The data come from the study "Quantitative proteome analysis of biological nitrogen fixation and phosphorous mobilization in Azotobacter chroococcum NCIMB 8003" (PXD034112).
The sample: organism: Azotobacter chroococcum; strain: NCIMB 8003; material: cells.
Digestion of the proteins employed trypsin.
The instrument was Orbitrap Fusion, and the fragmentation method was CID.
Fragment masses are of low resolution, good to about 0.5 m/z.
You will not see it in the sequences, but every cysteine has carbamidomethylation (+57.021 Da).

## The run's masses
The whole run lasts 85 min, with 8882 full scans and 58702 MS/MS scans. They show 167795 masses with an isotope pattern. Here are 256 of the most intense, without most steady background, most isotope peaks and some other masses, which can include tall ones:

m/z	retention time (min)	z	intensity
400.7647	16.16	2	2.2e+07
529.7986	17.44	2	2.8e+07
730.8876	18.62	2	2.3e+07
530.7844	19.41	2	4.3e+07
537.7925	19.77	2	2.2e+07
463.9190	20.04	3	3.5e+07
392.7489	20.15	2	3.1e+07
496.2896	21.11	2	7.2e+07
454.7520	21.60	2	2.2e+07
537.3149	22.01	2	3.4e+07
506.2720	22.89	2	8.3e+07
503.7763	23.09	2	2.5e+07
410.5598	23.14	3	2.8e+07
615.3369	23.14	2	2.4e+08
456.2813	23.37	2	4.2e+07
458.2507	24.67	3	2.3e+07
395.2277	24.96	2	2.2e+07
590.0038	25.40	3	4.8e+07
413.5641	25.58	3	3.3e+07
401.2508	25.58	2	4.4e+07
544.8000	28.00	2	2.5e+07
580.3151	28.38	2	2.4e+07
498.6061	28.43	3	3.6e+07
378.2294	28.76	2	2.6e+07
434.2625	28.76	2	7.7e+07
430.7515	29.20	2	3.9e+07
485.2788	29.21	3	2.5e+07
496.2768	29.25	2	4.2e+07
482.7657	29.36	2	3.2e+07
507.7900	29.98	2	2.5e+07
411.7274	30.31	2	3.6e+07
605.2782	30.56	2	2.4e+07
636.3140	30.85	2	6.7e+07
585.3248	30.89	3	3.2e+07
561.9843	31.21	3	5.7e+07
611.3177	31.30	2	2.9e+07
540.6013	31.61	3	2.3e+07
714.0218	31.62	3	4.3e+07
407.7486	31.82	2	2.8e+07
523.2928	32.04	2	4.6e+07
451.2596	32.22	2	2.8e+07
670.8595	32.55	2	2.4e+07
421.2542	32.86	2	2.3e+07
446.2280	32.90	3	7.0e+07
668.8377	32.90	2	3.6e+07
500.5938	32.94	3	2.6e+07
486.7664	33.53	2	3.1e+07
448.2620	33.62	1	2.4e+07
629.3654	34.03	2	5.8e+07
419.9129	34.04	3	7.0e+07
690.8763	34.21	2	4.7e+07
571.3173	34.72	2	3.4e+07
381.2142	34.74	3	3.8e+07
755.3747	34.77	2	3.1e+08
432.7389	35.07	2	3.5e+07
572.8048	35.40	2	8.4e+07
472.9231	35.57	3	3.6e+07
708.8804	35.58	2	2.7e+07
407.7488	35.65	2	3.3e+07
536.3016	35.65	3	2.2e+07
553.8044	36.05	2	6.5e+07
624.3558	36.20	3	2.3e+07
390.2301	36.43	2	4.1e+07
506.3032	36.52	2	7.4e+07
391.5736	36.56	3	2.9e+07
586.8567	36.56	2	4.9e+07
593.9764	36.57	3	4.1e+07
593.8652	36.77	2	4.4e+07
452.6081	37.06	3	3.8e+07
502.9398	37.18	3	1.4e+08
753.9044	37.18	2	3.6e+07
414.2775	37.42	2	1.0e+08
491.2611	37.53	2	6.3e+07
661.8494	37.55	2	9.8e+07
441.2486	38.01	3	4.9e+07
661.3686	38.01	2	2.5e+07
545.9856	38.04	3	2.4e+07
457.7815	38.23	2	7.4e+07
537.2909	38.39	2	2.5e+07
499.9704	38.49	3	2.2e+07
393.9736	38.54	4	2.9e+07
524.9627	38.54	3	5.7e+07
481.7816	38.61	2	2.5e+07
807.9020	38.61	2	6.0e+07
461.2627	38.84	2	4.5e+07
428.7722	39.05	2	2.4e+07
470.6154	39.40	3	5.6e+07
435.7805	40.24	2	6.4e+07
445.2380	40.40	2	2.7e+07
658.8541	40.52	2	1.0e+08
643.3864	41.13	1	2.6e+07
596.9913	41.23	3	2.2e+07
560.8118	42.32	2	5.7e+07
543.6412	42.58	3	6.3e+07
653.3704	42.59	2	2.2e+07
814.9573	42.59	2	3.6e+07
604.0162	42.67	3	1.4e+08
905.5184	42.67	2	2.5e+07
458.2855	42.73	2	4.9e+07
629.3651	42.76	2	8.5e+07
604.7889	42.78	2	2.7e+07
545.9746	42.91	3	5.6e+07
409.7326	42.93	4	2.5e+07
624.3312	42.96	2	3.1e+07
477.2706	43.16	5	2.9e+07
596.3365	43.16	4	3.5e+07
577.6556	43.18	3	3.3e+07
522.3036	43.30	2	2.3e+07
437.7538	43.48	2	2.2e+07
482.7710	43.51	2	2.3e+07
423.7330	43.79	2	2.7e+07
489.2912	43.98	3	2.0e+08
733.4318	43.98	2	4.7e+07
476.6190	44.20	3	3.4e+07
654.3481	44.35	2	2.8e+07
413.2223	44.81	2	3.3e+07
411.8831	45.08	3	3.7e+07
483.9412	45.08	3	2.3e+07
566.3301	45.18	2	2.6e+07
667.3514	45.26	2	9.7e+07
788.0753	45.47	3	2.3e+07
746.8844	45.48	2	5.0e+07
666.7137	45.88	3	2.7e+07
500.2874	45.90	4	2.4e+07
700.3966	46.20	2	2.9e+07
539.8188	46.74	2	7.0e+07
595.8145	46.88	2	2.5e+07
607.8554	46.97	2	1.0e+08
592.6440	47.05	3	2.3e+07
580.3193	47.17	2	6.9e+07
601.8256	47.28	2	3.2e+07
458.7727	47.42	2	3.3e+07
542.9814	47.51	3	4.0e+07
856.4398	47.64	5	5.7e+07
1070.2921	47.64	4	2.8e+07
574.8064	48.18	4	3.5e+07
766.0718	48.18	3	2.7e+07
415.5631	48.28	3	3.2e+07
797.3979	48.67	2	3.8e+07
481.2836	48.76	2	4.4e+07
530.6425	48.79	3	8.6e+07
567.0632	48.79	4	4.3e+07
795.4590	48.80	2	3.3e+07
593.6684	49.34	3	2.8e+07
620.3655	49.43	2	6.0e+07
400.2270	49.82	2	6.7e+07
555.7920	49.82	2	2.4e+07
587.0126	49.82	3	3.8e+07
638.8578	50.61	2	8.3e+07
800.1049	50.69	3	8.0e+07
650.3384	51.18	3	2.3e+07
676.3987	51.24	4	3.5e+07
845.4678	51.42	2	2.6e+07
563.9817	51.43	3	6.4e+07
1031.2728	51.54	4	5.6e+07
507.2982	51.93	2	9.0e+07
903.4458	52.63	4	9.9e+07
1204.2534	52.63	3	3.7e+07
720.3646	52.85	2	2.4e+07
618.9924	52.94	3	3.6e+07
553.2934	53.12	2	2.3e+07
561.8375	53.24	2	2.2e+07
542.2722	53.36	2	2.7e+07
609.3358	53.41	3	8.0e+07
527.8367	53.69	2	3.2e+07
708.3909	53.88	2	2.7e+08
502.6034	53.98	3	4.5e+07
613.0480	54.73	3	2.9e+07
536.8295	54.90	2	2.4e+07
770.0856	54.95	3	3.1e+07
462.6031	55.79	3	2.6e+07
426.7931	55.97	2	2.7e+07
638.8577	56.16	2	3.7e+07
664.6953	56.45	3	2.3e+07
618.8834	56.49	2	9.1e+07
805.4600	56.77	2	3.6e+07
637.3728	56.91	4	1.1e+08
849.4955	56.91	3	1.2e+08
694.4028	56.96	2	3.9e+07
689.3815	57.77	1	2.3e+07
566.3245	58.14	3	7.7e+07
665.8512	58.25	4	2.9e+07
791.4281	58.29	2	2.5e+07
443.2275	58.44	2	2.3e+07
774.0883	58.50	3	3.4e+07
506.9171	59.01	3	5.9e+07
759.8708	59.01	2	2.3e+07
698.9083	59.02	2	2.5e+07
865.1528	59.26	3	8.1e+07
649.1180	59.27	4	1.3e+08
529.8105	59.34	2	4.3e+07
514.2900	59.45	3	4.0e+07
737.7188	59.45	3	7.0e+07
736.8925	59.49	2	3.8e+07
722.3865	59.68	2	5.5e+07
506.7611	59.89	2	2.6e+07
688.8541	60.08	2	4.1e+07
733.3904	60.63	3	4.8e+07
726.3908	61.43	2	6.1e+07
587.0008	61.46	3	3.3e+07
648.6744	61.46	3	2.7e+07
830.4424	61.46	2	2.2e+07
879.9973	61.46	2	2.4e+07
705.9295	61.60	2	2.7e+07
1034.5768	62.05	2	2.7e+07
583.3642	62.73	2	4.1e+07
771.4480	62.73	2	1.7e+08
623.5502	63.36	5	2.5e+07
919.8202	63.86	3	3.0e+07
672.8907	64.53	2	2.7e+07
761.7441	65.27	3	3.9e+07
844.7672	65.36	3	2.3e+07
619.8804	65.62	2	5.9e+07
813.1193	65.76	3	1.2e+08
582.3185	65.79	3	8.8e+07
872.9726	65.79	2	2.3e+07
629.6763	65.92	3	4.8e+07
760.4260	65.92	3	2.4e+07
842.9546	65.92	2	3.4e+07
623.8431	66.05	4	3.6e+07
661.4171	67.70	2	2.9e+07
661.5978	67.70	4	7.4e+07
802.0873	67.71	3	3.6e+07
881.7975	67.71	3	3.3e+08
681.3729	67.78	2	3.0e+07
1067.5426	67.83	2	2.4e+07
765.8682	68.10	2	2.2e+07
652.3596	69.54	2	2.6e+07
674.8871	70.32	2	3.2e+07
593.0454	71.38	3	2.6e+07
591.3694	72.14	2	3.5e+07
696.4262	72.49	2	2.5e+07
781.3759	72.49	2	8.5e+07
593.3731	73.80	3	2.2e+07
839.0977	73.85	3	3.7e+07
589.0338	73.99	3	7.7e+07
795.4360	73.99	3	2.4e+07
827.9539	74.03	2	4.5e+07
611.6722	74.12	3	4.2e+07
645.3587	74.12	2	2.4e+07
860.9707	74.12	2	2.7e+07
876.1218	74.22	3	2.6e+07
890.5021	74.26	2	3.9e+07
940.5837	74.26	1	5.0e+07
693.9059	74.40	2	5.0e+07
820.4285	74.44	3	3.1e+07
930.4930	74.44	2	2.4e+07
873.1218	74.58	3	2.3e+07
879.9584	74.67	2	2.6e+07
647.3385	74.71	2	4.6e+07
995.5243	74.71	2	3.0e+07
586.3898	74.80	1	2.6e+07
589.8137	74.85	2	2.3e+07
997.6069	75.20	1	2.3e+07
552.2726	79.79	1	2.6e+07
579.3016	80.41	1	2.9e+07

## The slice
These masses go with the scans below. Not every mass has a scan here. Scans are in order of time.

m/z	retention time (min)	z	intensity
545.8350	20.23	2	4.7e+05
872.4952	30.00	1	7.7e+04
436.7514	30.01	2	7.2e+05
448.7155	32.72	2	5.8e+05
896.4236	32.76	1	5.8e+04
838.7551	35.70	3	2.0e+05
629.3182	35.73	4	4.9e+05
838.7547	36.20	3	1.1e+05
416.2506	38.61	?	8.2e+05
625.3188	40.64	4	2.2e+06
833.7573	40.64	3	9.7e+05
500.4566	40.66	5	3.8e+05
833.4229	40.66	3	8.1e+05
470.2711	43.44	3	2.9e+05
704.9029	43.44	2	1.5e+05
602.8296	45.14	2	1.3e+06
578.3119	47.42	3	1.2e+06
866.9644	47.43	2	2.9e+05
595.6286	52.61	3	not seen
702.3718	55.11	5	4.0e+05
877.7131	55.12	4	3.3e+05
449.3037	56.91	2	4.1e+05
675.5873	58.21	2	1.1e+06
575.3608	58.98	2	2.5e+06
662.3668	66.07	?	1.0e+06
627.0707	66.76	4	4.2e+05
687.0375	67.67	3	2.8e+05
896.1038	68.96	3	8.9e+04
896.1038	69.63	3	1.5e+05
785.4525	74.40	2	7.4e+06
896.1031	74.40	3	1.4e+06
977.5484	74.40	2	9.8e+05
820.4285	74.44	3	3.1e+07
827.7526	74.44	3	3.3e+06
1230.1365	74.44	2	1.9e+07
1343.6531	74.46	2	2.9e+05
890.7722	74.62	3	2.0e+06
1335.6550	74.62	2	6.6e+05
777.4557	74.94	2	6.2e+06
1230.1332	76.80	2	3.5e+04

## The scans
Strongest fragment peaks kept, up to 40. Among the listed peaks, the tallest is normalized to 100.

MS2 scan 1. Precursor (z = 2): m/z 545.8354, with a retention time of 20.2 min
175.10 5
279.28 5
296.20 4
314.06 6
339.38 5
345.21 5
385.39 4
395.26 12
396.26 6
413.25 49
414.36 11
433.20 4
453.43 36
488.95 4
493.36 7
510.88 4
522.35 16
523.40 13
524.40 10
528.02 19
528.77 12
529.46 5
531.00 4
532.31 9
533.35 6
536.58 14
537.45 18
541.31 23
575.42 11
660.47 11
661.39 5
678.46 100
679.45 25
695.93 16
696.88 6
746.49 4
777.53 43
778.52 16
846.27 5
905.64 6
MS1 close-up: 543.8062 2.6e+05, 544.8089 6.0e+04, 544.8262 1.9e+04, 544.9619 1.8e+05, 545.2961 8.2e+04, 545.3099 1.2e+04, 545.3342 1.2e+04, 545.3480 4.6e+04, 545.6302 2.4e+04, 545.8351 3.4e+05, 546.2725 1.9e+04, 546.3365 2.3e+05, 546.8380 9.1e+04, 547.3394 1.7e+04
Possible peptides: {"GQKVHPVGIR": "99%"}
Annotated peaks: y(1) (175.10), b(3)-H2O (296.20), b(3) (314.06), y(3) (345.21), a(4) (385.39), b(4)-H2O (395.26), b(4) (413.25), b(4) 13C (414.36), y(8)++ (453.43), a(5) (522.35), b(5)-H2O (532.31), y(5) (541.31), y(6) (678.46), y(6) 13C (679.45), b(7) (746.49), y(7) (777.53), y(7) 13C (778.52), y(8) (905.64)

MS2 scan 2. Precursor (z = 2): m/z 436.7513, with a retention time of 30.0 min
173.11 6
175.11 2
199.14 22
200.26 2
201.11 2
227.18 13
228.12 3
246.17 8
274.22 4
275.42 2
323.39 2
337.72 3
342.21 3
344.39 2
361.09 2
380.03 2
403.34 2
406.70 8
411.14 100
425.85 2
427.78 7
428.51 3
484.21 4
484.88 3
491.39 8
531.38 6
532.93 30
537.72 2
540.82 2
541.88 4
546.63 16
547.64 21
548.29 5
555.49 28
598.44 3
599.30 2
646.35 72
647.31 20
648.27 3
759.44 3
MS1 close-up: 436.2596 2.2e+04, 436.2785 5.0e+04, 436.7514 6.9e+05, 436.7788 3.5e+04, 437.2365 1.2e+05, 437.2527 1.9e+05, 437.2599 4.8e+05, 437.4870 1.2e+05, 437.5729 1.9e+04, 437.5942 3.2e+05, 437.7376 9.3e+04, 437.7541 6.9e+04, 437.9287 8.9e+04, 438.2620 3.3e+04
Possible peptides: {"LIDQEVR": "95%"}
Annotated peaks: y(1) (175.11), a(2) (199.14), b(2) (227.18), y(2) (274.22), b(3) (342.21), y(3) (403.34), prec-H2O++ (427.78), y(4) (531.38), b(5) (599.30), y(5) (646.35), y(5) 13C (647.31), y(6) (759.44)

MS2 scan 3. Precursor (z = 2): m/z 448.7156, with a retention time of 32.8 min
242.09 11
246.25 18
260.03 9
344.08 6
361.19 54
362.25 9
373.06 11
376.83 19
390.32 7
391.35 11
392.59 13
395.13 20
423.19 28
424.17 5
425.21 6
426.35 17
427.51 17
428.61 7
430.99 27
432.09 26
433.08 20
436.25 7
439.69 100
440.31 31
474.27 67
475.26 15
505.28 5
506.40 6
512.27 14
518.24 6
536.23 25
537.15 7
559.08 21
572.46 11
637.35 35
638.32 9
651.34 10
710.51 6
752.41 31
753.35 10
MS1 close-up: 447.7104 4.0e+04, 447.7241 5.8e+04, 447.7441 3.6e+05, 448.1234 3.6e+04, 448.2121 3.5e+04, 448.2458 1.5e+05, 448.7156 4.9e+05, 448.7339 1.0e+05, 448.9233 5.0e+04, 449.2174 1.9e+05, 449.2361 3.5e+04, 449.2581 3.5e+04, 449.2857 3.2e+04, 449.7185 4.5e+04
Possible peptides: {"GSDYLDAR": "99%"}
Annotated peaks: b(3)-H2O (242.09), y(2) (246.25), b(3) (260.03), y(3) (361.19), y(3) 13C (362.25), y(6)++ (376.83), a(4) (395.13), b(4) (423.19), b(4) 13C (424.17), prec-H2O++ (439.69), y(4) (474.27), y(4) 13C (475.26), b(5)-H2O (518.24), b(5) (536.23), b(5) 13C (537.15), y(5) (637.35), y(5) 13C (638.32), b(6) (651.34), y(6) (752.41), y(6) 13C (753.35)

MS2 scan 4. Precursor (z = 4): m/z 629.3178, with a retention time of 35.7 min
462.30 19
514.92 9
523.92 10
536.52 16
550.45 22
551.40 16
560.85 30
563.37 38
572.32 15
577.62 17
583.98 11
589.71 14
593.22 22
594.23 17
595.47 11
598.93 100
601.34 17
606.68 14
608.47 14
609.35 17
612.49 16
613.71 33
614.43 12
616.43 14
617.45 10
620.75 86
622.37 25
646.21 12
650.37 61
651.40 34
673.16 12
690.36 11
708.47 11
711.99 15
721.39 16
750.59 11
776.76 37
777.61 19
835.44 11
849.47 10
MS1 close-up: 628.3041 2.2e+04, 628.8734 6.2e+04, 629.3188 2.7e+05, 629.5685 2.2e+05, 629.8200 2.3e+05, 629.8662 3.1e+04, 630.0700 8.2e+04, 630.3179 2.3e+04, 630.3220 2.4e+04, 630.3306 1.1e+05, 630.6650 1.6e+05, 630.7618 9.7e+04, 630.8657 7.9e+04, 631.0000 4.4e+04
Possible peptides: {"AM[+15.9949]DRIFVLHADHEQNASTSTVR": "99%"}
Annotated peaks: y(4) (462.30), b(14)+++ (560.85), y(5) (563.37), b(15)+++ (598.93), y(6) (650.37), y(6) 13C (651.40), y(12)++ (673.16), y(13)++ (708.47), b(12)++ (711.99), y(7) (721.39), y(14)++ or b(13)++ (776.76), y(8) (835.44), b(7) (849.47)

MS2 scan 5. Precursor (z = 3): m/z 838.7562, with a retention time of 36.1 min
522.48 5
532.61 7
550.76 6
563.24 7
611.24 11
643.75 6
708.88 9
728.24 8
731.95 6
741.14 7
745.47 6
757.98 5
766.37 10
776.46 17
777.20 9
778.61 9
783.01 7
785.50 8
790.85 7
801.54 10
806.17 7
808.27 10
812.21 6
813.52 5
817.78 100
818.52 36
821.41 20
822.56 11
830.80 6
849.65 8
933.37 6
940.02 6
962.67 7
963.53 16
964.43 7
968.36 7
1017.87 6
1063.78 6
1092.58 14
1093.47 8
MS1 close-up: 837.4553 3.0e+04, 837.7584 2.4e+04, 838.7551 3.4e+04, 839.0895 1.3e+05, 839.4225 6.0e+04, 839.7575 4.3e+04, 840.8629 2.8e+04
Possible peptides: {"AM[+15.9949]DRIFVLHADHEQNASTSTVR": "90%"}
Annotated peaks: y(5) (563.24), y(20)+++ (766.37), b(13)++ (776.46), y(14)++ (777.20), y(8)-NH3 (818.52), a(7) (821.41), b(7) (849.65), b(8) (962.67), y(9) (963.53), y(9) 13C (964.43), y(10) (1092.58), y(10) 13C (1093.47)

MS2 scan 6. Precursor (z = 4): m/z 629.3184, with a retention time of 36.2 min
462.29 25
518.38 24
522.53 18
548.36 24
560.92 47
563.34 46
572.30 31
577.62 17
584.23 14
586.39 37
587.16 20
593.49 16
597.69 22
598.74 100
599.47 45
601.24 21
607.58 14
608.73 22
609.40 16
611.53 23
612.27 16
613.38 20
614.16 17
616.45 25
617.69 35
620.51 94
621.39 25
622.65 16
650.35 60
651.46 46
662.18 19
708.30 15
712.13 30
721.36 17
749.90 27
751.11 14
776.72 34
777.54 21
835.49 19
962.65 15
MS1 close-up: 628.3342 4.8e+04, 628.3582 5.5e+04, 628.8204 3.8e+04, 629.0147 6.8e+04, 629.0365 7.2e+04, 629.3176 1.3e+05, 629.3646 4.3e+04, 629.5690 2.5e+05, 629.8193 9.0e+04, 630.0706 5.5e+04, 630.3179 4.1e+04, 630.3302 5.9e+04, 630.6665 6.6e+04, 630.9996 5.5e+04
Same precursor as scan 4. Shared peaks include scan 4's b(14)+++, b(15)+++, y(4), y(5), y(6), y(7), y(8) and y(13)++.
Possible peptides: {"AM[+15.9949]DRIFVLHADHEQNASTSTVR": "90%"}
Annotated peaks: y(4) (462.29), b(14)+++ (560.92), y(5) (563.34), b(15)+++ (598.74), y(6) (650.35), y(13)++ (708.30), b(12)++ (712.13), y(7) (721.36), b(13)++ or y(14)++ (776.72), y(8) (835.49), b(8) (962.65)

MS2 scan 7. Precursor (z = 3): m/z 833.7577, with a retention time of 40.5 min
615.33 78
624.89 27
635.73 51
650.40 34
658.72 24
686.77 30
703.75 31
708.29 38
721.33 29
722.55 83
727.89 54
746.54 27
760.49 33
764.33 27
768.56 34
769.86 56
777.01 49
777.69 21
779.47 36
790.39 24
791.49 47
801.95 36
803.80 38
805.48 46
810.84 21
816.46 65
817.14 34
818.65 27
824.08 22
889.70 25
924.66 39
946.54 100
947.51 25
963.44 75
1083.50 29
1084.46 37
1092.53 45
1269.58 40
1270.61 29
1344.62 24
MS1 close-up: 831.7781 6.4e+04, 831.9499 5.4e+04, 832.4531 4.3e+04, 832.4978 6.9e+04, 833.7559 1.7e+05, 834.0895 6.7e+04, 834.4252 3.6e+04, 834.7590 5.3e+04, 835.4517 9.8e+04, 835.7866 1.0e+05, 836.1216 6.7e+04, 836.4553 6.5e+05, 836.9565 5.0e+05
Possible peptides: {"AMDRIFVLHADHEQNASTSTVR with an M+1 precursor": "90%"}
Annotated peaks: y(11)++ (615.33), b(11)++ (635.73), y(6) (650.40), b(12)++ (703.75), y(13)++ (708.29), y(7) (721.33), y(19)+++ (727.89), b(13)++ (768.56), y(14)++ (777.01), b(15)++ (889.70), b(8) (946.54), b(8) 13C (947.51), y(9) (963.44), b(9) (1083.50), y(10) (1092.53), b(11) (1269.58), b(11) 13C (1270.61), y(12) (1344.62)

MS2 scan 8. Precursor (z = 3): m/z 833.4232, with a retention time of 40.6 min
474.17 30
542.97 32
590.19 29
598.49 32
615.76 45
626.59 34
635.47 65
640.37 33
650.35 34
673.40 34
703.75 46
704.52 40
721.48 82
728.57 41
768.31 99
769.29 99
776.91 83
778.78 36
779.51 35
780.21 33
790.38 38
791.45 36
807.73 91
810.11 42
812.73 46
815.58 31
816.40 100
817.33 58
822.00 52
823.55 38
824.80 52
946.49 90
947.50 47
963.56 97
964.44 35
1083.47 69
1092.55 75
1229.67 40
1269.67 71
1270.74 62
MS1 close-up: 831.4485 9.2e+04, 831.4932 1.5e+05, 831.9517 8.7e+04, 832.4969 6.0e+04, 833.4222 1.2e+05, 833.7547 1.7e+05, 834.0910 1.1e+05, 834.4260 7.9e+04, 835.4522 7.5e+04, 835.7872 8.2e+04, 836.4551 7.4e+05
Against scan 4, this peptide measures about 15.99 Da lighter. The peaks in common include scan 4's y(6) and y(7). Moved by the same mass, divided by the ion's charge: that scan's b(12)++ to 703.75.
Possible peptides: {"AMDRIFVLHADHEQNASTSTVR": "90%"}
Annotated peaks: b(4) (474.17), y(11)++ (615.76), b(11)++ (635.47), y(6) (650.35), b(12)++ (703.75), y(7) (721.48), b(13)++ (768.31), y(14)++ (776.91), b(8) (946.49), b(8) 13C (947.50), y(9) (963.56), y(9) 13C (964.44), y(10) (1092.55), y(11) (1229.67), b(11) (1269.67), b(11) 13C (1270.74)

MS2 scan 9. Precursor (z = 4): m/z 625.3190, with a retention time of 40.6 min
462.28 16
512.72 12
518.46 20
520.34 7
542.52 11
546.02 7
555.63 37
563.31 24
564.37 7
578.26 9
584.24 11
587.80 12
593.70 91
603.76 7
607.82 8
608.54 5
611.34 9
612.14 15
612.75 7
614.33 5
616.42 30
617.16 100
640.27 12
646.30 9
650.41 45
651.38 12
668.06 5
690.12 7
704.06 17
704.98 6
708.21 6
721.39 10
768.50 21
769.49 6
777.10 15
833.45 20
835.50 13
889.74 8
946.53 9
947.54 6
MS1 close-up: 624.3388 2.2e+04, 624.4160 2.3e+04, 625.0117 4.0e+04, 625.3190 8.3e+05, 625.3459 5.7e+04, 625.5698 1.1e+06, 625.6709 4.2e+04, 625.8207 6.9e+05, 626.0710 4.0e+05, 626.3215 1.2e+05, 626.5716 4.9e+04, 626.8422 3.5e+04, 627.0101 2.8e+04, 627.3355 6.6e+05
Same neutral mass as scan 8, in a different charge state and at about the same time. Recurring here: scan 8's b(8), b(12)++, b(13)++, y(6), y(7) and y(14)++.
Possible peptides: {"AMDRIFVLHADHEQNASTSTVR": "99%"}
Annotated peaks: y(4) (462.28), y(14)+++ (518.46), b(9)++ (542.52), b(14)+++ (555.63), y(5) (563.31), y(5) 13C (564.37), b(15)+++ (593.70), b(16)+++ (617.16), b(17)+++ (646.30), y(6) (650.41), y(6) 13C (651.38), b(12)++ (704.06), y(7) (721.39), b(13)++ (768.50), y(14)++ (777.10), b(7) or y(15)++ (833.45), y(8) (835.50), b(8) (946.53)

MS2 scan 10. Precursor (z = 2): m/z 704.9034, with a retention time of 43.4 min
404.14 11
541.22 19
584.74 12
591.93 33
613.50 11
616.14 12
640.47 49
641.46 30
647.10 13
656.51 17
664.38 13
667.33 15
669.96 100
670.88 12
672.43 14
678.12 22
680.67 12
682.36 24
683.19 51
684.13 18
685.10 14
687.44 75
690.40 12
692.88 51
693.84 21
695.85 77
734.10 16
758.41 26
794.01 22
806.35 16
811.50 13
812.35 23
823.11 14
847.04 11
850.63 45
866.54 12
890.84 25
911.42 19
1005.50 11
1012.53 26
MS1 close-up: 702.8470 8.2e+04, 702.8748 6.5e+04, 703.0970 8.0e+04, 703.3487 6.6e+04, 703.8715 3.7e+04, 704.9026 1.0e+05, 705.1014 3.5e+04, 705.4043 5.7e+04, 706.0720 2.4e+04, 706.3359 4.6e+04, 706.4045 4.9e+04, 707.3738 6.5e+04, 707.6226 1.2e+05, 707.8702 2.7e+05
Possible peptides: {"LIGLTVEAAHAEGK": "99%"}
Annotated peaks: y(4) (404.14), y(5) (541.22), y(12)++ (591.93), y(7) (683.19), y(7) 13C (684.13), prec-H2O++ (695.85), y(8) (812.35), y(9) (911.42), b(10) (1005.50), y(10) (1012.53)

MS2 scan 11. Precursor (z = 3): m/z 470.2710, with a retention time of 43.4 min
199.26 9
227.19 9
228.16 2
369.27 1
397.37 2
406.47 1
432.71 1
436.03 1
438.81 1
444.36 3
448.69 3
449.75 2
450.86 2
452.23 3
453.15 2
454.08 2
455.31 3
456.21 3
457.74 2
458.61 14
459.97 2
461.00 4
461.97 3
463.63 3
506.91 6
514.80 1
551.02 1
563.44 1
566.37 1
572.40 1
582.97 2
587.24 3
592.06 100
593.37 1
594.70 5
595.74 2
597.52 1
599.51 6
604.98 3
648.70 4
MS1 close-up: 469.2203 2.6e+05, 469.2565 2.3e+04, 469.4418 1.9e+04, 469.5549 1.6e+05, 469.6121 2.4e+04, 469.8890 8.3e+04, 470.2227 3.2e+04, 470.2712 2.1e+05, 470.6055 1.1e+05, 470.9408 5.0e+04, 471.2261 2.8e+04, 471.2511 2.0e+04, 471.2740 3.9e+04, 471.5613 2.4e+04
Possible peptides: {"LIGLTVEAAHAEGK": "90%"}
Annotated peaks: a(2) or b(4)++ (199.26), b(2) (227.19), y(10)++ (506.91), y(12)++ (592.06)

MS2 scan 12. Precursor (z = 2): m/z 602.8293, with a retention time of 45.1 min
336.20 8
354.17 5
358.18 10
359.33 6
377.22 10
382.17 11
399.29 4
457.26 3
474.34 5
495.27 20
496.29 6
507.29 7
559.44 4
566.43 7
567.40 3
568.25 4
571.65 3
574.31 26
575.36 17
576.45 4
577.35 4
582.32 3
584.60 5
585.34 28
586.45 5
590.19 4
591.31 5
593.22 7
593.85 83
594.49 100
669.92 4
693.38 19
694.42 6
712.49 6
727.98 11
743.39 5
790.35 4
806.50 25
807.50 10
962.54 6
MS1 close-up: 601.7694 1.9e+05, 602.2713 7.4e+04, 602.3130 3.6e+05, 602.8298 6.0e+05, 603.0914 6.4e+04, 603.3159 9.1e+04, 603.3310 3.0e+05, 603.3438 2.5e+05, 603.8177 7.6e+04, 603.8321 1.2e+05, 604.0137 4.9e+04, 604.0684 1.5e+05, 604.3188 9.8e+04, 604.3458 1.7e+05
Possible peptides: {"QNGVLVSMATGK": "90%"}
Annotated peaks: y(4)-H2O (358.18), b(4)-NH3 (382.17), b(4) (399.29), b(5)-NH3 (495.27), b(5)-NH3 13C (496.29), y(5) (507.29), y(6)-NH3 (577.35), prec-H2O++ (593.85), y(7) (693.38), y(7) 13C (694.42), y(8) (806.50), y(8) 13C (807.50), y(10) (962.54)

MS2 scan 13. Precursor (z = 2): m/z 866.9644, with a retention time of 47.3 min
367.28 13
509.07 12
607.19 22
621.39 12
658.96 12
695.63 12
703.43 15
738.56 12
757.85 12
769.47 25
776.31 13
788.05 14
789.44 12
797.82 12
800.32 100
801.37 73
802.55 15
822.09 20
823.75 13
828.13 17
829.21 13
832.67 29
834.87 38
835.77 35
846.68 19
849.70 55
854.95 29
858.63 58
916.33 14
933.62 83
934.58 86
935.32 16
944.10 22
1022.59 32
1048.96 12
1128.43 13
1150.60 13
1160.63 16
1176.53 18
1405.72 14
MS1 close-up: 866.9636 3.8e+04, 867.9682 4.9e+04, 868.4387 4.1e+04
Possible peptides: {"SAIERQDGPSALVFSR": "90%"}
Annotated peaks: y(5) (621.39), y(14)++ (788.05), b(7) (800.32), y(15)++ (823.75), y(9) (933.62), y(11) (1176.53)

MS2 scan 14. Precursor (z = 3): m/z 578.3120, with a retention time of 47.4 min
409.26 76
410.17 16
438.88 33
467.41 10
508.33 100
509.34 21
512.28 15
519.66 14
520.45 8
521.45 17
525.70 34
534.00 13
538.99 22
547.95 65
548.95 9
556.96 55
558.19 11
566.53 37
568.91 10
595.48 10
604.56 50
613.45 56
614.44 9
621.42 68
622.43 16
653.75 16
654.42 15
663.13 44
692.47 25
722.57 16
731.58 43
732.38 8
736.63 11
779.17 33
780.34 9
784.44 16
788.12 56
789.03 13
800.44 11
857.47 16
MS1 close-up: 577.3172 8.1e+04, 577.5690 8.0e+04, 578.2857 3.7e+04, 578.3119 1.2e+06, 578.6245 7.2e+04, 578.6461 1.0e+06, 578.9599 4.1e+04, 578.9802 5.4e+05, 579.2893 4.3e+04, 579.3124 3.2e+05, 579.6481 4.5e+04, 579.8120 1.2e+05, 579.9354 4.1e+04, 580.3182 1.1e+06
Same neutral mass as scan 13, at another charge and at about the same time. Shared peaks include scan 13's b(7), y(5) and y(14)++.
Possible peptides: {"SAIERQDGPSALVFSR": "99%"}
Annotated peaks: y(3) (409.26), y(3) 13C (410.17), y(8)++ (438.88), y(9)++ (467.41), y(4) (508.33), y(4) 13C (509.34), b(10)-H2O++ (512.28), b(10)++ (521.45), y(14)+++ (525.70), b(11)++ (556.96), b(12)++ (613.45), y(5) (621.42), y(5) 13C (622.43), b(13)++ (663.13), y(6) (692.47), y(13)++ (731.58), b(14)++ (736.63), y(14)++ (788.12), b(7) (800.44), b(8) (857.47)

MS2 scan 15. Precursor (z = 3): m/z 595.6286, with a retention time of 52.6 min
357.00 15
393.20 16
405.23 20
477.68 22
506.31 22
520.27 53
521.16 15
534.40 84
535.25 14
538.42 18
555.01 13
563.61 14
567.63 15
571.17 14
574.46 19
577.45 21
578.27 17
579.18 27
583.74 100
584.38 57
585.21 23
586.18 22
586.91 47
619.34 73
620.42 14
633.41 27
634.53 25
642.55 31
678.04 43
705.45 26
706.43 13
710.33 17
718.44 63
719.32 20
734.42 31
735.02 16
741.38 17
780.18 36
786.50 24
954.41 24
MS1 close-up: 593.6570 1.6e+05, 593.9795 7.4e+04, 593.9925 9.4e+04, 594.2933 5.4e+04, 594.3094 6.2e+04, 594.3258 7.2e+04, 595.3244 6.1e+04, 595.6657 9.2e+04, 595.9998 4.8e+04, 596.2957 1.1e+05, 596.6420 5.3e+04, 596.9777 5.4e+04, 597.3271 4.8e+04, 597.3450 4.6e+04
Possible peptides: {"HEICAVDEIVVDTER": "99%"}
Annotated peaks: y(3) (405.23), b(8)++ (477.68), y(4) (520.27), y(4) 13C (521.16), b(9)++ (534.40), y(9)++ (538.42), b(10)++ (583.74), y(5) (619.34), y(5) 13C (620.42), b(11)++ (633.41), b(6) (710.33), y(6) (718.44), y(6) 13C (719.32), b(13)++ (741.38), b(8) (954.41)

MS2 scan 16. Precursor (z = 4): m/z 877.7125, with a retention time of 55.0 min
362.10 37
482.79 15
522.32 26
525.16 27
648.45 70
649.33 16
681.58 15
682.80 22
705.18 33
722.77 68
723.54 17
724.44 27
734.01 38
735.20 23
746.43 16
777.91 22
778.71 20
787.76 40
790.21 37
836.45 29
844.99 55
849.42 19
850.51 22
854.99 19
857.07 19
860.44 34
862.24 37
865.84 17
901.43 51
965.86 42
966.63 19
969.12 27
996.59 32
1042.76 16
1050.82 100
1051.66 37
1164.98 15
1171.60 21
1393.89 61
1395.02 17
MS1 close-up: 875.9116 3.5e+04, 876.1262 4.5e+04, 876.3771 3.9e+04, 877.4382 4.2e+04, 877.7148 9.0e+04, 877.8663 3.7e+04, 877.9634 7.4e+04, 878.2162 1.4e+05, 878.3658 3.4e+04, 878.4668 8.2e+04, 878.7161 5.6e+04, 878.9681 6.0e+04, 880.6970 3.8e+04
Possible peptides: {"HRLDEALETDDIGLELDEPVRPAAEPTPRPR": "90%"}
Annotated peaks: b(6)++ or y(6)++ (362.10), b(8)++ (482.79), b(4) (522.32), y(4) (525.16), b(11)++ (648.45), b(12)++ (705.18), b(14)++ (790.21), y(16)++ (901.43), y(17)++ (965.86), y(27)+++ (996.59), y(19)++ (1050.82), y(21)++ (1164.98), y(25)++ (1393.89)

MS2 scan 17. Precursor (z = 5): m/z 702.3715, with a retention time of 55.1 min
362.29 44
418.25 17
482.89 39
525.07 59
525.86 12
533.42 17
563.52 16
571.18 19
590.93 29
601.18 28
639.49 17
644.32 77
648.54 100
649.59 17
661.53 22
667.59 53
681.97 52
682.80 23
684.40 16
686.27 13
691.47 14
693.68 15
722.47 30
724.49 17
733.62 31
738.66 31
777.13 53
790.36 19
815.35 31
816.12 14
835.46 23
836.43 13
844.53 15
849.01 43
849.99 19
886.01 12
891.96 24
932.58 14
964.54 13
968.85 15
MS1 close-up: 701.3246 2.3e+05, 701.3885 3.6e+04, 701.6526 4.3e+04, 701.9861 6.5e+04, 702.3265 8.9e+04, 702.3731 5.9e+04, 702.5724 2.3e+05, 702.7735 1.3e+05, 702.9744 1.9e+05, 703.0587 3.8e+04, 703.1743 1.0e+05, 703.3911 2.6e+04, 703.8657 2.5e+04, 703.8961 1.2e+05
The same neutral mass as scan 16, in a different charge state and at about the same time. The peaks in common include scan 16's b(8)++, b(11)++ and y(4).
Possible peptides: {"HRLDEALETDDIGLELDEPVRPAAEPTPRPR": "90%"}
Annotated peaks: b(7)++ (418.25), b(8)++ (482.89), y(4) (525.07), b(9)++ (533.42), y(15)+++ (563.52), b(10)++ (590.93), y(16)+++ (601.18), y(17)+++ (644.32), b(11)++ (648.54), y(18)+++ (681.97), b(6) (722.47), b(13)++ (733.62), y(20)+++ (738.66), y(21)+++ (777.13), y(22)+++ (815.35), y(15)++ (844.53), y(23)+++ (849.01), y(24)+++ or y(16)-H2O++ (891.96), b(8) (964.54), b(17)++ (968.85)

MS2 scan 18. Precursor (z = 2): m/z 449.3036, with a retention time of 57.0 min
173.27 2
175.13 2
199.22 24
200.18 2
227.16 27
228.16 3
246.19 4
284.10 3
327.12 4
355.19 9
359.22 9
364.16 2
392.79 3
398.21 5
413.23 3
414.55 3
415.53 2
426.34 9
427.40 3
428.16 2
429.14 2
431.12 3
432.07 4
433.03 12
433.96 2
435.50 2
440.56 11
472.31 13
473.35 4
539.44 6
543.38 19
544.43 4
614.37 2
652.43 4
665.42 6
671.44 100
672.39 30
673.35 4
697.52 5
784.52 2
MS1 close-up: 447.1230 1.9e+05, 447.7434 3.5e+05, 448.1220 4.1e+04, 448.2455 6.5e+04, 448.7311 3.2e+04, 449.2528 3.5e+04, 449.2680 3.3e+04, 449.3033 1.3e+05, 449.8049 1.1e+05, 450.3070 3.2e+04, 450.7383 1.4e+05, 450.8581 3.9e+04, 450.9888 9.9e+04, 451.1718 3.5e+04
Possible peptides: {"LLGAALLAR": "99%"}
Annotated peaks: y(1) (175.13), a(2) (199.22), b(2) (227.16), y(2) (246.19), b(3) (284.10), b(4) (355.19), y(3) (359.22), y(8)++ (392.79), b(5) (426.34), b(5) 13C (427.40), prec-H2O++ (440.56), y(4) (472.31), y(4) 13C (473.35), b(6) (539.44), y(5) (543.38), y(5) 13C (544.43), y(6) (614.37), b(7) (652.43), y(7) (671.44), y(7) 13C (672.39), y(8) (784.52)

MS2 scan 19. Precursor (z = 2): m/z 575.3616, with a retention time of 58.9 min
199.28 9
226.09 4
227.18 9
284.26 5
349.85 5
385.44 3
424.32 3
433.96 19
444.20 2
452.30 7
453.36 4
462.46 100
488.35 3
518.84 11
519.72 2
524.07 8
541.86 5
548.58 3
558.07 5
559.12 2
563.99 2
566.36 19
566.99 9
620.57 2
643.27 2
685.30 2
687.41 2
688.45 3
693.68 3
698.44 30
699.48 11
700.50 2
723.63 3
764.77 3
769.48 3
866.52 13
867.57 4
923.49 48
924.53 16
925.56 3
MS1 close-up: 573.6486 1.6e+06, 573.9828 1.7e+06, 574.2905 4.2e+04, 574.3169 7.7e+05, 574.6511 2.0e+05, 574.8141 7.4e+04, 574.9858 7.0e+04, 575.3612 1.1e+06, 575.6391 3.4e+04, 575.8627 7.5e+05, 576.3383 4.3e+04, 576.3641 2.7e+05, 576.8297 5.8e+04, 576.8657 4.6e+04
Possible peptides: {"LLGPAPLALER": "99%"}
Annotated peaks: a(2) (199.28), b(2) (227.18), b(3) (284.26), y(6)++ (349.85), y(7)++ (385.44), a(5) (424.32), y(8)++ (433.96), b(5) (452.30), y(9)++ (462.46), y(4) (488.35), y(10)++ (518.84), prec-H2O++ (566.36), y(6) (698.44), y(6) 13C (699.48), y(7) (769.48), y(8) (866.52), y(8) 13C (867.57), y(9) (923.49), y(9) 13C (924.53)

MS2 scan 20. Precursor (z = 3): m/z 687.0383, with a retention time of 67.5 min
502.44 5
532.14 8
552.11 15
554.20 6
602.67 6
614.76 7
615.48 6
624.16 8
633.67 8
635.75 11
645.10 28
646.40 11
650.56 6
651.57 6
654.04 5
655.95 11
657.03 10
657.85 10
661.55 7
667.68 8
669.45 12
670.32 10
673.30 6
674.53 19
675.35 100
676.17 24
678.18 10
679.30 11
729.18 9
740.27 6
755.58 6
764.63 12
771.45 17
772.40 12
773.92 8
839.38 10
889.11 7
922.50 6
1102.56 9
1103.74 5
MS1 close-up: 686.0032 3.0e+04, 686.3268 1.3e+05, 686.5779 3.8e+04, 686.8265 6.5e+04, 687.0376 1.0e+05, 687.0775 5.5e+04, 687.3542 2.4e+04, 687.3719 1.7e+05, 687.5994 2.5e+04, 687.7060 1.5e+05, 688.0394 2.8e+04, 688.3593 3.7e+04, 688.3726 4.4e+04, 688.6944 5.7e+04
Possible peptides: {"QALVQLAHAAVWPAAGQEQA": "90%"}
Annotated peaks: b(10)++ (502.44), y(5) (532.14), b(11)++ (552.11), b(12)++ (645.10), y(7) (674.53), b(14)++ (729.18), b(15)-H2O++ (755.58), b(15)++ (764.63), y(8) (771.45), b(11) (1102.56), b(11) 13C (1103.74)

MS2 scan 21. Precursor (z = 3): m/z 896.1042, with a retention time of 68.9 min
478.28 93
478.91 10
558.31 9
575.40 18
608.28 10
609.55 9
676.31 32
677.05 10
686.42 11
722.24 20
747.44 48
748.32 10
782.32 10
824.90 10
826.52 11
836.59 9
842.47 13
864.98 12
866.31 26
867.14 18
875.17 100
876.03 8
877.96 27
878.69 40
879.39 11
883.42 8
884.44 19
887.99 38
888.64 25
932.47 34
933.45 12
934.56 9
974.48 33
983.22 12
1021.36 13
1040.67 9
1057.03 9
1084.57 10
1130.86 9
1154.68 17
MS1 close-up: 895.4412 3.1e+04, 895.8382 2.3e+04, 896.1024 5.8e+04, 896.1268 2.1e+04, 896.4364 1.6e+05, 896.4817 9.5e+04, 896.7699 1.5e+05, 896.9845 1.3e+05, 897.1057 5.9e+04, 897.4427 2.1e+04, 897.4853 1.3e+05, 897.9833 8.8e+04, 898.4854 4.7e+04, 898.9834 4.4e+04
Possible peptides: {"LMYEANPM[+15.9949]SFIIEQAGGAATNGTQR": "85%"}
Annotated peaks: y(5)-NH3 (558.31), y(5) (575.40), b(5) (608.28), y(6) (676.31), b(6) (722.24), y(7) (747.44), y(7) 13C (748.32), b(14)++ (842.47), y(9) (875.17), y(9) 13C (876.03), b(15)++ (877.96), y(10) (932.47), y(10) 13C (933.45), y(19)++ (983.22)

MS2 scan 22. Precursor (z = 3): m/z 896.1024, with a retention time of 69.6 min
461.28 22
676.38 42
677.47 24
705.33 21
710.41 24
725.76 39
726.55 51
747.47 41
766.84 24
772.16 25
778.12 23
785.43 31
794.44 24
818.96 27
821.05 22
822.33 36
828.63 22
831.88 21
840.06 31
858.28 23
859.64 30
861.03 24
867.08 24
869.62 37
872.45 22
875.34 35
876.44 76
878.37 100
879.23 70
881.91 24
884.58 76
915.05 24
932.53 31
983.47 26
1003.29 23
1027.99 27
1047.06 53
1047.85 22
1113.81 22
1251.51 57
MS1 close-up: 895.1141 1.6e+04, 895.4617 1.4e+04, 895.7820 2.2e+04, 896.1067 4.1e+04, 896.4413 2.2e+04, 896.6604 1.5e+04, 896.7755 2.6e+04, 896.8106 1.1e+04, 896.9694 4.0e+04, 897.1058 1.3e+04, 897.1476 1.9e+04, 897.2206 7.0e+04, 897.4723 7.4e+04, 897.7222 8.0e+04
Same precursor as scan 21. The peaks in common include that scan's b(15)++, y(6), y(7), y(9), y(10) and y(19)++.
Possible peptides: {"LMYEANPM[+15.9949]SFIIEQAGGAATNGTQR": "70%", "LM[+15.9949]YEANPMSFIIEQAGGAATNGTQR": "15%"}
Positional isomers that this scan does not fully resolve.
Annotated peaks (best match): y(4) (461.28), y(6) (676.38), y(6) 13C (677.47), b(6)-NH3 or b(12)-H2O++ (705.33), y(7) (747.47), y(17)++ (861.03), y(9) (875.34), b(15)++ (878.37), y(10) (932.53), y(19)++ (983.47), y(11) (1003.29), b(21)++ (1113.81)

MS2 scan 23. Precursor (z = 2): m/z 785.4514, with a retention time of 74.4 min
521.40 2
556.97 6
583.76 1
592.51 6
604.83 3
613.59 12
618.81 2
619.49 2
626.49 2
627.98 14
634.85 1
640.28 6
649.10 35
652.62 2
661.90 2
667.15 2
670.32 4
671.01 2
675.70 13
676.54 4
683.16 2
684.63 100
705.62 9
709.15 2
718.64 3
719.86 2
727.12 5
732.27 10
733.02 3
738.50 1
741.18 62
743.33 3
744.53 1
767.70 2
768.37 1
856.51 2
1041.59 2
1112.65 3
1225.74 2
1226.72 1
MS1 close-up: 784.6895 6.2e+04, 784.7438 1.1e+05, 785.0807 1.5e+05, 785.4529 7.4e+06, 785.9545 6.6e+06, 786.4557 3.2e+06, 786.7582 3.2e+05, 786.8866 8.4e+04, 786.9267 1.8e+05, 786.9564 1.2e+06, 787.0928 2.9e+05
Possible peptides: {"AM[+15.9949]RPSAILNAALAALA": "99%"}
Annotated peaks: b(11)++ (556.97), b(12)++ (613.59), b(13)++ (649.10), b(14)++ (684.63), b(15)++ or y(15)-H2O++ (741.18), b(7) (743.33), b(7) 13C (744.53), b(11) (1112.65), b(12) (1225.74), b(12) 13C (1226.72)

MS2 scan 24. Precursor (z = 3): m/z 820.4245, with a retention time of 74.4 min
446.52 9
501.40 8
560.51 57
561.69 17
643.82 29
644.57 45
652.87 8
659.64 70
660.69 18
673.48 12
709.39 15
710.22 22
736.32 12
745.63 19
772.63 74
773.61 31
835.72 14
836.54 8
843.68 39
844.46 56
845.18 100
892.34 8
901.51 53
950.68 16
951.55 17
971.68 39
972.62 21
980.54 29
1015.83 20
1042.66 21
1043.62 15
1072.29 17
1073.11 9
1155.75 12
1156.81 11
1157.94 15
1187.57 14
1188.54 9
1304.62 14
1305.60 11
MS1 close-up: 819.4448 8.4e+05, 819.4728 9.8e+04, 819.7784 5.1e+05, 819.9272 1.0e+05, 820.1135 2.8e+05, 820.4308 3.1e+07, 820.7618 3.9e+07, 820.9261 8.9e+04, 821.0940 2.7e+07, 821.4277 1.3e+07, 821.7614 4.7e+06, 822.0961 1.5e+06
Possible peptides: {"ANDEAGDGTTTATVLAQAIVNEGLK": "99%"}
Annotated peaks: y(4) (446.52), b(5) (501.40), y(5) (560.51), y(5) 13C (561.69), b(14)++ (652.87), y(6) (659.64), y(6) 13C (660.69), b(7) (673.48), b(15)++ (709.39), y(7) (772.63), y(7) 13C (773.61), b(18)-H2O++ (835.72), y(8) (843.68), b(18)++ (844.46), b(20)++ (950.68), y(19)++ (951.55), y(9) (971.68), y(9) 13C (972.62), y(21)++ (1015.83), y(10) (1042.66), y(10) 13C (1043.62), b(22)++ (1072.29), y(11) (1155.75), y(11) 13C (1156.81), b(14) (1304.62), b(14) 13C (1305.60)

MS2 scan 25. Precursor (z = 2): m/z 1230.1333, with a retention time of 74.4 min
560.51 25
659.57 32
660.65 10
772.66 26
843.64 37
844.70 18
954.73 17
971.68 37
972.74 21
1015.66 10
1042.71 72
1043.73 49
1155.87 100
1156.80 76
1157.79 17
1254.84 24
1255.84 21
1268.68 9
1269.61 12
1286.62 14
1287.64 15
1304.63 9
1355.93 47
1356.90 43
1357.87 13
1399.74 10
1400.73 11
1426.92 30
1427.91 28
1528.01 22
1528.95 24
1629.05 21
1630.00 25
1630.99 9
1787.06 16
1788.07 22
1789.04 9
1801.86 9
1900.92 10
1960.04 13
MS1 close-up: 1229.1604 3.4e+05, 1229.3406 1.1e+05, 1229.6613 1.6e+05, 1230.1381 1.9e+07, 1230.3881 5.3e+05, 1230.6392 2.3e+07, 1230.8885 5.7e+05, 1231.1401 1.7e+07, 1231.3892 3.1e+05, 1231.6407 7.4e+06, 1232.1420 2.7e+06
The same neutral mass as scan 24, in a different charge state and at about the same time. Recurring here: that scan's b(14), y(5), y(6), y(7), y(8), y(9), y(10) and y(11).
Possible peptides: {"ANDEAGDGTTTATVLAQAIVNEGLK": "99%"}
Annotated peaks: y(5) (560.51), y(6) (659.57), y(6) 13C (660.65), y(7) (772.66), y(8) (843.64), y(8) 13C (844.70), y(9)-NH3 (954.73), y(9) (971.68), y(9) 13C (972.74), y(21)++ or b(11)-H2O (1015.66), y(10) (1042.71), y(10) 13C (1043.73), y(11) (1155.87), y(11) 13C (1156.80), y(12) (1254.84), y(12) 13C (1255.84), b(14)-H2O (1286.62), b(14)-NH3 (1287.64), b(14) (1304.63), y(13) (1355.93), y(13) 13C (1356.90), b(15)-H2O (1399.74), b(15)-NH3 (1400.73), y(14) (1426.92), y(14) 13C (1427.91), y(15) (1528.01), y(15) 13C (1528.95), y(16) (1629.05), y(16) 13C (1630.00), y(18) (1787.06)

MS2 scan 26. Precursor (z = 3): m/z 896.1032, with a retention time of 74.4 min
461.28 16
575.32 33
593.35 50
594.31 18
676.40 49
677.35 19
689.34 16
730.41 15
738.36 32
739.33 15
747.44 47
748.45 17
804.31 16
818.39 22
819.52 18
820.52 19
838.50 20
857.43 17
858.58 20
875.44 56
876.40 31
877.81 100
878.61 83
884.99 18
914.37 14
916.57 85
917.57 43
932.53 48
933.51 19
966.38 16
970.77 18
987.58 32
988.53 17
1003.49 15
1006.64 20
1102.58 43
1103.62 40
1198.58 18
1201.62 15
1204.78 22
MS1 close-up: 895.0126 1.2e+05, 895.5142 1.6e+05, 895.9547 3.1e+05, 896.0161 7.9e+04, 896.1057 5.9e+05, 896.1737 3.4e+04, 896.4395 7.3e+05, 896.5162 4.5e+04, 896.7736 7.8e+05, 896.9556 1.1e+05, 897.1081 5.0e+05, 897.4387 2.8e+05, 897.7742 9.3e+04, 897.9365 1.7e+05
Same precursor as scan 21, but 6 min later. A modification may sit on another residue here, which would move the fragments between the two sites. The peaks in common include that scan's b(15)++, y(5), y(6), y(7), y(9) and y(10).
Possible peptides: {"LM[+15.9949]YEANPMSFIIEQAGGAATNGTQR": "70%", "LMYEANPM[+15.9949]SFIIEQAGGAATNGTQR": "20%"}
Positional isomers that this scan does not fully resolve.
Annotated peaks (best match): y(4) (461.28), y(5) (575.32), y(6) (676.40), y(6) 13C (677.35), y(7)-NH3 (730.41), b(6) (738.36), b(6) 13C (739.33), y(7) (747.44), y(7) 13C (748.45), y(8) or b(7)-NH3 (818.39), y(9)-H2O (857.43), y(9) (875.44), y(9) 13C (876.40), b(15)++ (877.81), y(10) (932.53), y(10) 13C (933.51), b(8) (966.38), b(18)++ (970.77), y(11) (1003.49), y(23)-H2O++ (1204.78)

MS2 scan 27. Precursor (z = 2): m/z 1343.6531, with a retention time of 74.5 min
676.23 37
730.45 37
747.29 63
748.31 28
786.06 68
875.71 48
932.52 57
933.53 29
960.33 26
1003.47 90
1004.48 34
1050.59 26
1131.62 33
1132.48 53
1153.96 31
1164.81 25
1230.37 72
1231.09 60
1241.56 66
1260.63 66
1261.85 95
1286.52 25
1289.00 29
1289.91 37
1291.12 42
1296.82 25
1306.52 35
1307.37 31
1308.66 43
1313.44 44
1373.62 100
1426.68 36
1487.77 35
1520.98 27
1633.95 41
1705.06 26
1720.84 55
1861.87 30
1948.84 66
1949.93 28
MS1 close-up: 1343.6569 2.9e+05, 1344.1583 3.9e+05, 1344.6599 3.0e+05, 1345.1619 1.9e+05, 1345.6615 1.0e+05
The same neutral mass as scan 21, at another charge, but 6 min later. A modification may sit on another residue here, which would move the fragments between the two sites. Shared peaks include scan 21's y(6), y(7) and y(10).
Possible peptides: {"LM[+15.9949]YEANPMSFIIEQAGGAATNGTQR": "85%", "LMYEANPM[+15.9949]SFIIEQAGGAATNGTQR": "5%"}
Positional isomers that this scan does not fully resolve.
Annotated peaks (best match): y(6) (676.23), y(7) (747.29), y(7) 13C (748.31), y(9) (875.71), y(10) (932.52), y(10) 13C (933.53), y(11) (1003.47), y(11) 13C (1004.48), y(12) (1131.62), y(22)++ (1132.48), y(13) (1260.63), b(11) (1313.44), y(14) (1373.62), b(12) (1426.68), y(16) (1633.95), y(17) (1720.84), y(19) (1948.84), y(19) 13C (1949.93)

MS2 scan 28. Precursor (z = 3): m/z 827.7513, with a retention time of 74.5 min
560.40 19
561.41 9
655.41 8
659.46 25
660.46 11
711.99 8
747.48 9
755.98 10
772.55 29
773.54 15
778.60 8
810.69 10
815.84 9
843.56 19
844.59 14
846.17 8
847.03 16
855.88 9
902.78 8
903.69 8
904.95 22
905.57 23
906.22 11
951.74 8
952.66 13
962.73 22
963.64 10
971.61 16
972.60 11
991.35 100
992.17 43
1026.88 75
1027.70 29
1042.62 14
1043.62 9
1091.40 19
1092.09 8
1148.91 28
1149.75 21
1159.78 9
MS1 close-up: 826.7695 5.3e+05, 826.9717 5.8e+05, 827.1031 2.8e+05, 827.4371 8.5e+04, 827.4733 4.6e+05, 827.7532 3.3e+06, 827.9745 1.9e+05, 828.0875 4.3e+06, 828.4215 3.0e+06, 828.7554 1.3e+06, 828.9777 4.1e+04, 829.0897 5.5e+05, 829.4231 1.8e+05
Possible peptides: {"ANDEAGDGTTTATVLAQAIVNEGLK plus a sodium ion in place of a proton (+21.982 Da), site not determined": "40%"}
Annotated peaks: y(5) (560.40), y(5) 13C (561.41), y(6) (659.46), y(6) 13C (660.46), y(7) (772.55), y(7) 13C (773.54), y(8) (843.56), y(8) 13C (844.59), b(20)-H2O++ (952.66), y(19)++ (962.73), y(9) (971.61), y(9) 13C (972.60), y(20)++ (991.35), y(21)++ (1026.88), y(10) (1042.62), y(10) 13C (1043.62), y(22)++ (1091.40), y(23)++ (1148.91)

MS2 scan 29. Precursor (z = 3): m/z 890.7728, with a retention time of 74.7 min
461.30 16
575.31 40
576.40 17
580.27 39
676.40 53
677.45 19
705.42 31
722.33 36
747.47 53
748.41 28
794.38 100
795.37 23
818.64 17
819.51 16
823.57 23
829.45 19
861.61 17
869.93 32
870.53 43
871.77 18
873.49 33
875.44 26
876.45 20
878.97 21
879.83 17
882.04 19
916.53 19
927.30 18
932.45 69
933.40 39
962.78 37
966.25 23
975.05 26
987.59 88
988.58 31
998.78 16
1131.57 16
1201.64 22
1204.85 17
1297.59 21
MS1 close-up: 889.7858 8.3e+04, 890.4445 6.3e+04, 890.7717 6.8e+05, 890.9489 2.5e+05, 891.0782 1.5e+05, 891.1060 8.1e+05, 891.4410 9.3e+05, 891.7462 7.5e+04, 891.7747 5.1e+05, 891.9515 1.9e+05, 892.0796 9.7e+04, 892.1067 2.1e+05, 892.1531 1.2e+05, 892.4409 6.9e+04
Relative to scan 21, the neutral mass is about 15.99 Da lighter. Recurring here: that scan's b(6), y(5), y(6), y(7), y(9) and y(10). Moved by the same mass, divided by the ion's charge: that scan's b(15)++ to 869.93, y(19)++ to 975.05.
Possible peptides: {"LMYEANPMSFIIEQAGGAATNGTQR": "90%"}
Annotated peaks: y(4) (461.30), y(5) (575.31), y(5) 13C (576.40), y(6) (676.40), y(6) 13C (677.45), b(6) (722.33), y(7) (747.47), y(7) 13C (748.41), b(15)++ (869.93), y(9) (875.44), b(17)++ (927.30), y(10) (932.45), y(10) 13C (933.40), b(18)++ (962.78), y(19)++ (975.05), y(12) (1131.57), b(11) (1297.59)

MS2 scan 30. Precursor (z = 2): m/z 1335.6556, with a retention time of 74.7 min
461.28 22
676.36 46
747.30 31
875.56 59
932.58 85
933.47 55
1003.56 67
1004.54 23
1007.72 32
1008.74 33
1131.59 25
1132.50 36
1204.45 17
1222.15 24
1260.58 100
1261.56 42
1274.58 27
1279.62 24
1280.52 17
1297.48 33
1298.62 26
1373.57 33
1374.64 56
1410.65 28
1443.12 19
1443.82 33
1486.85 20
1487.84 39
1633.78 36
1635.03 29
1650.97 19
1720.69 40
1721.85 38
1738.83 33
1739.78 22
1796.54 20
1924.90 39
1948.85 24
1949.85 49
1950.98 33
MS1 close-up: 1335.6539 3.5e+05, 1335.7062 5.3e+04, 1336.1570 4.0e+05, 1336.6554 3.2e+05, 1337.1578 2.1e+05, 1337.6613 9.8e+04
Same neutral mass as scan 29, at another charge and at about the same time. Shared peaks include scan 29's b(11), y(4), y(6), y(7), y(9), y(10) and y(12).
Possible peptides: {"LMYEANPMSFIIEQAGGAATNGTQR": "99%"}
Annotated peaks: y(4) (461.28), y(6) (676.36), y(7) (747.30), y(9) (875.56), y(10) (932.58), y(10) 13C (933.47), y(11) (1003.56), y(11) 13C (1004.54), y(12) (1131.59), y(22)++ (1132.50), y(23)-H2O++ (1204.45), y(13) (1260.58), y(13) 13C (1261.56), b(11)-H2O (1279.62), b(11) (1297.48), b(11) 13C (1298.62), y(14) (1373.57), b(12) (1410.65), y(15) (1486.85), y(16) (1633.78), y(17) (1720.69), y(17) 13C (1721.85), b(15) (1738.83), b(15) 13C (1739.78), y(19) (1948.85)

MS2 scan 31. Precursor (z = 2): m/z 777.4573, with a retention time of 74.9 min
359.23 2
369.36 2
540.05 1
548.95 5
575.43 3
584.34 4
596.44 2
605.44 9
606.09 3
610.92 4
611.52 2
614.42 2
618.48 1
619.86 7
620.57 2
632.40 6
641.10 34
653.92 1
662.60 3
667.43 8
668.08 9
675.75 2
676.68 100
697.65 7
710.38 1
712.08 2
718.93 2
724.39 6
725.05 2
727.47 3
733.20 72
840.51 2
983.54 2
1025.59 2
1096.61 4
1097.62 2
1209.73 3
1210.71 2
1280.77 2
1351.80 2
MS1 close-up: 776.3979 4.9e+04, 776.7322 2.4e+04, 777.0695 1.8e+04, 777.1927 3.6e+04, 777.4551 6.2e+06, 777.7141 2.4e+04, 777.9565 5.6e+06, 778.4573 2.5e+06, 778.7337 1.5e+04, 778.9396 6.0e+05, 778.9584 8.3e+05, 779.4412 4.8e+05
Relative to scan 23, this peptide measures about 15.99 Da lighter. Shifted by that mass, divided by the ion's charge: that scan's b(7) to 727.47, b(11) to 1096.61, b(11)++ to 548.95, b(12) to 1209.73, b(12)++ to 605.44.
Possible peptides: {"AMRPSAILNAALAALA": "99%"}
Annotated peaks: b(3) (359.23), b(11)++ (548.95), b(12)++ (605.44), b(13)++ (641.10), y(14)-H2O++ or b(14)-H2O++ (667.43), y(14)++ or b(14)++ (676.68), b(7)-NH3 (710.38), b(7) (727.47), b(15)++ or y(15)-H2O++ (733.20), b(8) (840.51), b(10) (1025.59), b(11) (1096.61), b(11) 13C (1097.62), b(12) (1209.73), b(12) 13C (1210.71), b(13) (1280.77)

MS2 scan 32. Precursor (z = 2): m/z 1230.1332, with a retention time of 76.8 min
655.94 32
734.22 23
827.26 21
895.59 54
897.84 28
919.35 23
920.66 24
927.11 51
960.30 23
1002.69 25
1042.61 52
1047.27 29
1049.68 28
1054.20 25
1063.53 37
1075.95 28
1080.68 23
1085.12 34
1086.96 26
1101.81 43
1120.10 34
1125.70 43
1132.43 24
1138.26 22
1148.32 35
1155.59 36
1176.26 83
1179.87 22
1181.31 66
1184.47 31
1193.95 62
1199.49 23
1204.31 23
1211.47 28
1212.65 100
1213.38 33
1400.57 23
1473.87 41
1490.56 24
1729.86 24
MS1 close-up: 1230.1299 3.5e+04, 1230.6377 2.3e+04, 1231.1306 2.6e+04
Possible peptides: {"ANDEAGDGTTTATVLAQAIVNEGLK": "60%"}
Annotated peaks: y(10) (1042.61), y(11) (1155.59), b(15)-NH3 (1400.57), y(17) (1729.86)

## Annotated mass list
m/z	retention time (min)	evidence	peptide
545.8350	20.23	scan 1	GQKVHPVGIR
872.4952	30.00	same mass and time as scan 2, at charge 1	LIDQEVR
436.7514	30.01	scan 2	LIDQEVR
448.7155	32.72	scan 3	GSDYLDAR
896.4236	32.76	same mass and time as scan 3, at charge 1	GSDYLDAR
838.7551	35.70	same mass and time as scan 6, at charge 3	AM[+15.9949]DRIFVLHADHEQNASTSTVR
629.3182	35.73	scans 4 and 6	AM[+15.9949]DRIFVLHADHEQNASTSTVR
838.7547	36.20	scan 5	AM[+15.9949]DRIFVLHADHEQNASTSTVR
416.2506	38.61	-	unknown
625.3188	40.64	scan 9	AMDRIFVLHADHEQNASTSTVR
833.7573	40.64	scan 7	AMDRIFVLHADHEQNASTSTVR with an M+1 precursor
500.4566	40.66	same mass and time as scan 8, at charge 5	AMDRIFVLHADHEQNASTSTVR
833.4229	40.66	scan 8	AMDRIFVLHADHEQNASTSTVR
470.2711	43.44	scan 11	LIGLTVEAAHAEGK
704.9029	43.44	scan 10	LIGLTVEAAHAEGK
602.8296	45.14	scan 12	QNGVLVSMATGK
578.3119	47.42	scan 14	SAIERQDGPSALVFSR
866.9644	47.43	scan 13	SAIERQDGPSALVFSR
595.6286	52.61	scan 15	HEICAVDEIVVDTER
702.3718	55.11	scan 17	HRLDEALETDDIGLELDEPVRPAAEPTPRPR
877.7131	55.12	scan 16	HRLDEALETDDIGLELDEPVRPAAEPTPRPR
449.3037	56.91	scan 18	LLGAALLAR
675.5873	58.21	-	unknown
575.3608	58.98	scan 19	LLGPAPLALER
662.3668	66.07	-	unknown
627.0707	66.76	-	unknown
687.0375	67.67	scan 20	QALVQLAHAAVWPAAGQEQA
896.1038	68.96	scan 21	LMYEANPM[+15.9949]SFIIEQAGGAATNGTQR
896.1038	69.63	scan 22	LMYEANPM[+15.9949]SFIIEQAGGAATNGTQR (site uncertain)
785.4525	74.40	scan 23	AM[+15.9949]RPSAILNAALAALA
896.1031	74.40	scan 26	LM[+15.9949]YEANPMSFIIEQAGGAATNGTQR (site uncertain)
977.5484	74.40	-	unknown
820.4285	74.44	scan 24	ANDEAGDGTTTATVLAQAIVNEGLK
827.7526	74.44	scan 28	ANDEAGDGTTTATVLAQAIVNEGLK, carrying a sodium ion in place of a proton (+21.982 Da) at an undetermined site (only a guess)
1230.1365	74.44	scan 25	ANDEAGDGTTTATVLAQAIVNEGLK
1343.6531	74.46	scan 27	LM[+15.9949]YEANPMSFIIEQAGGAATNGTQR (site uncertain)
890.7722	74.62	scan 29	LMYEANPMSFIIEQAGGAATNGTQR
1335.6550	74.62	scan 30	LMYEANPMSFIIEQAGGAATNGTQR
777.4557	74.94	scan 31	AMRPSAILNAALAALA
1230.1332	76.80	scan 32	ANDEAGDGTTTATVLAQAIVNEGLK (uncertain)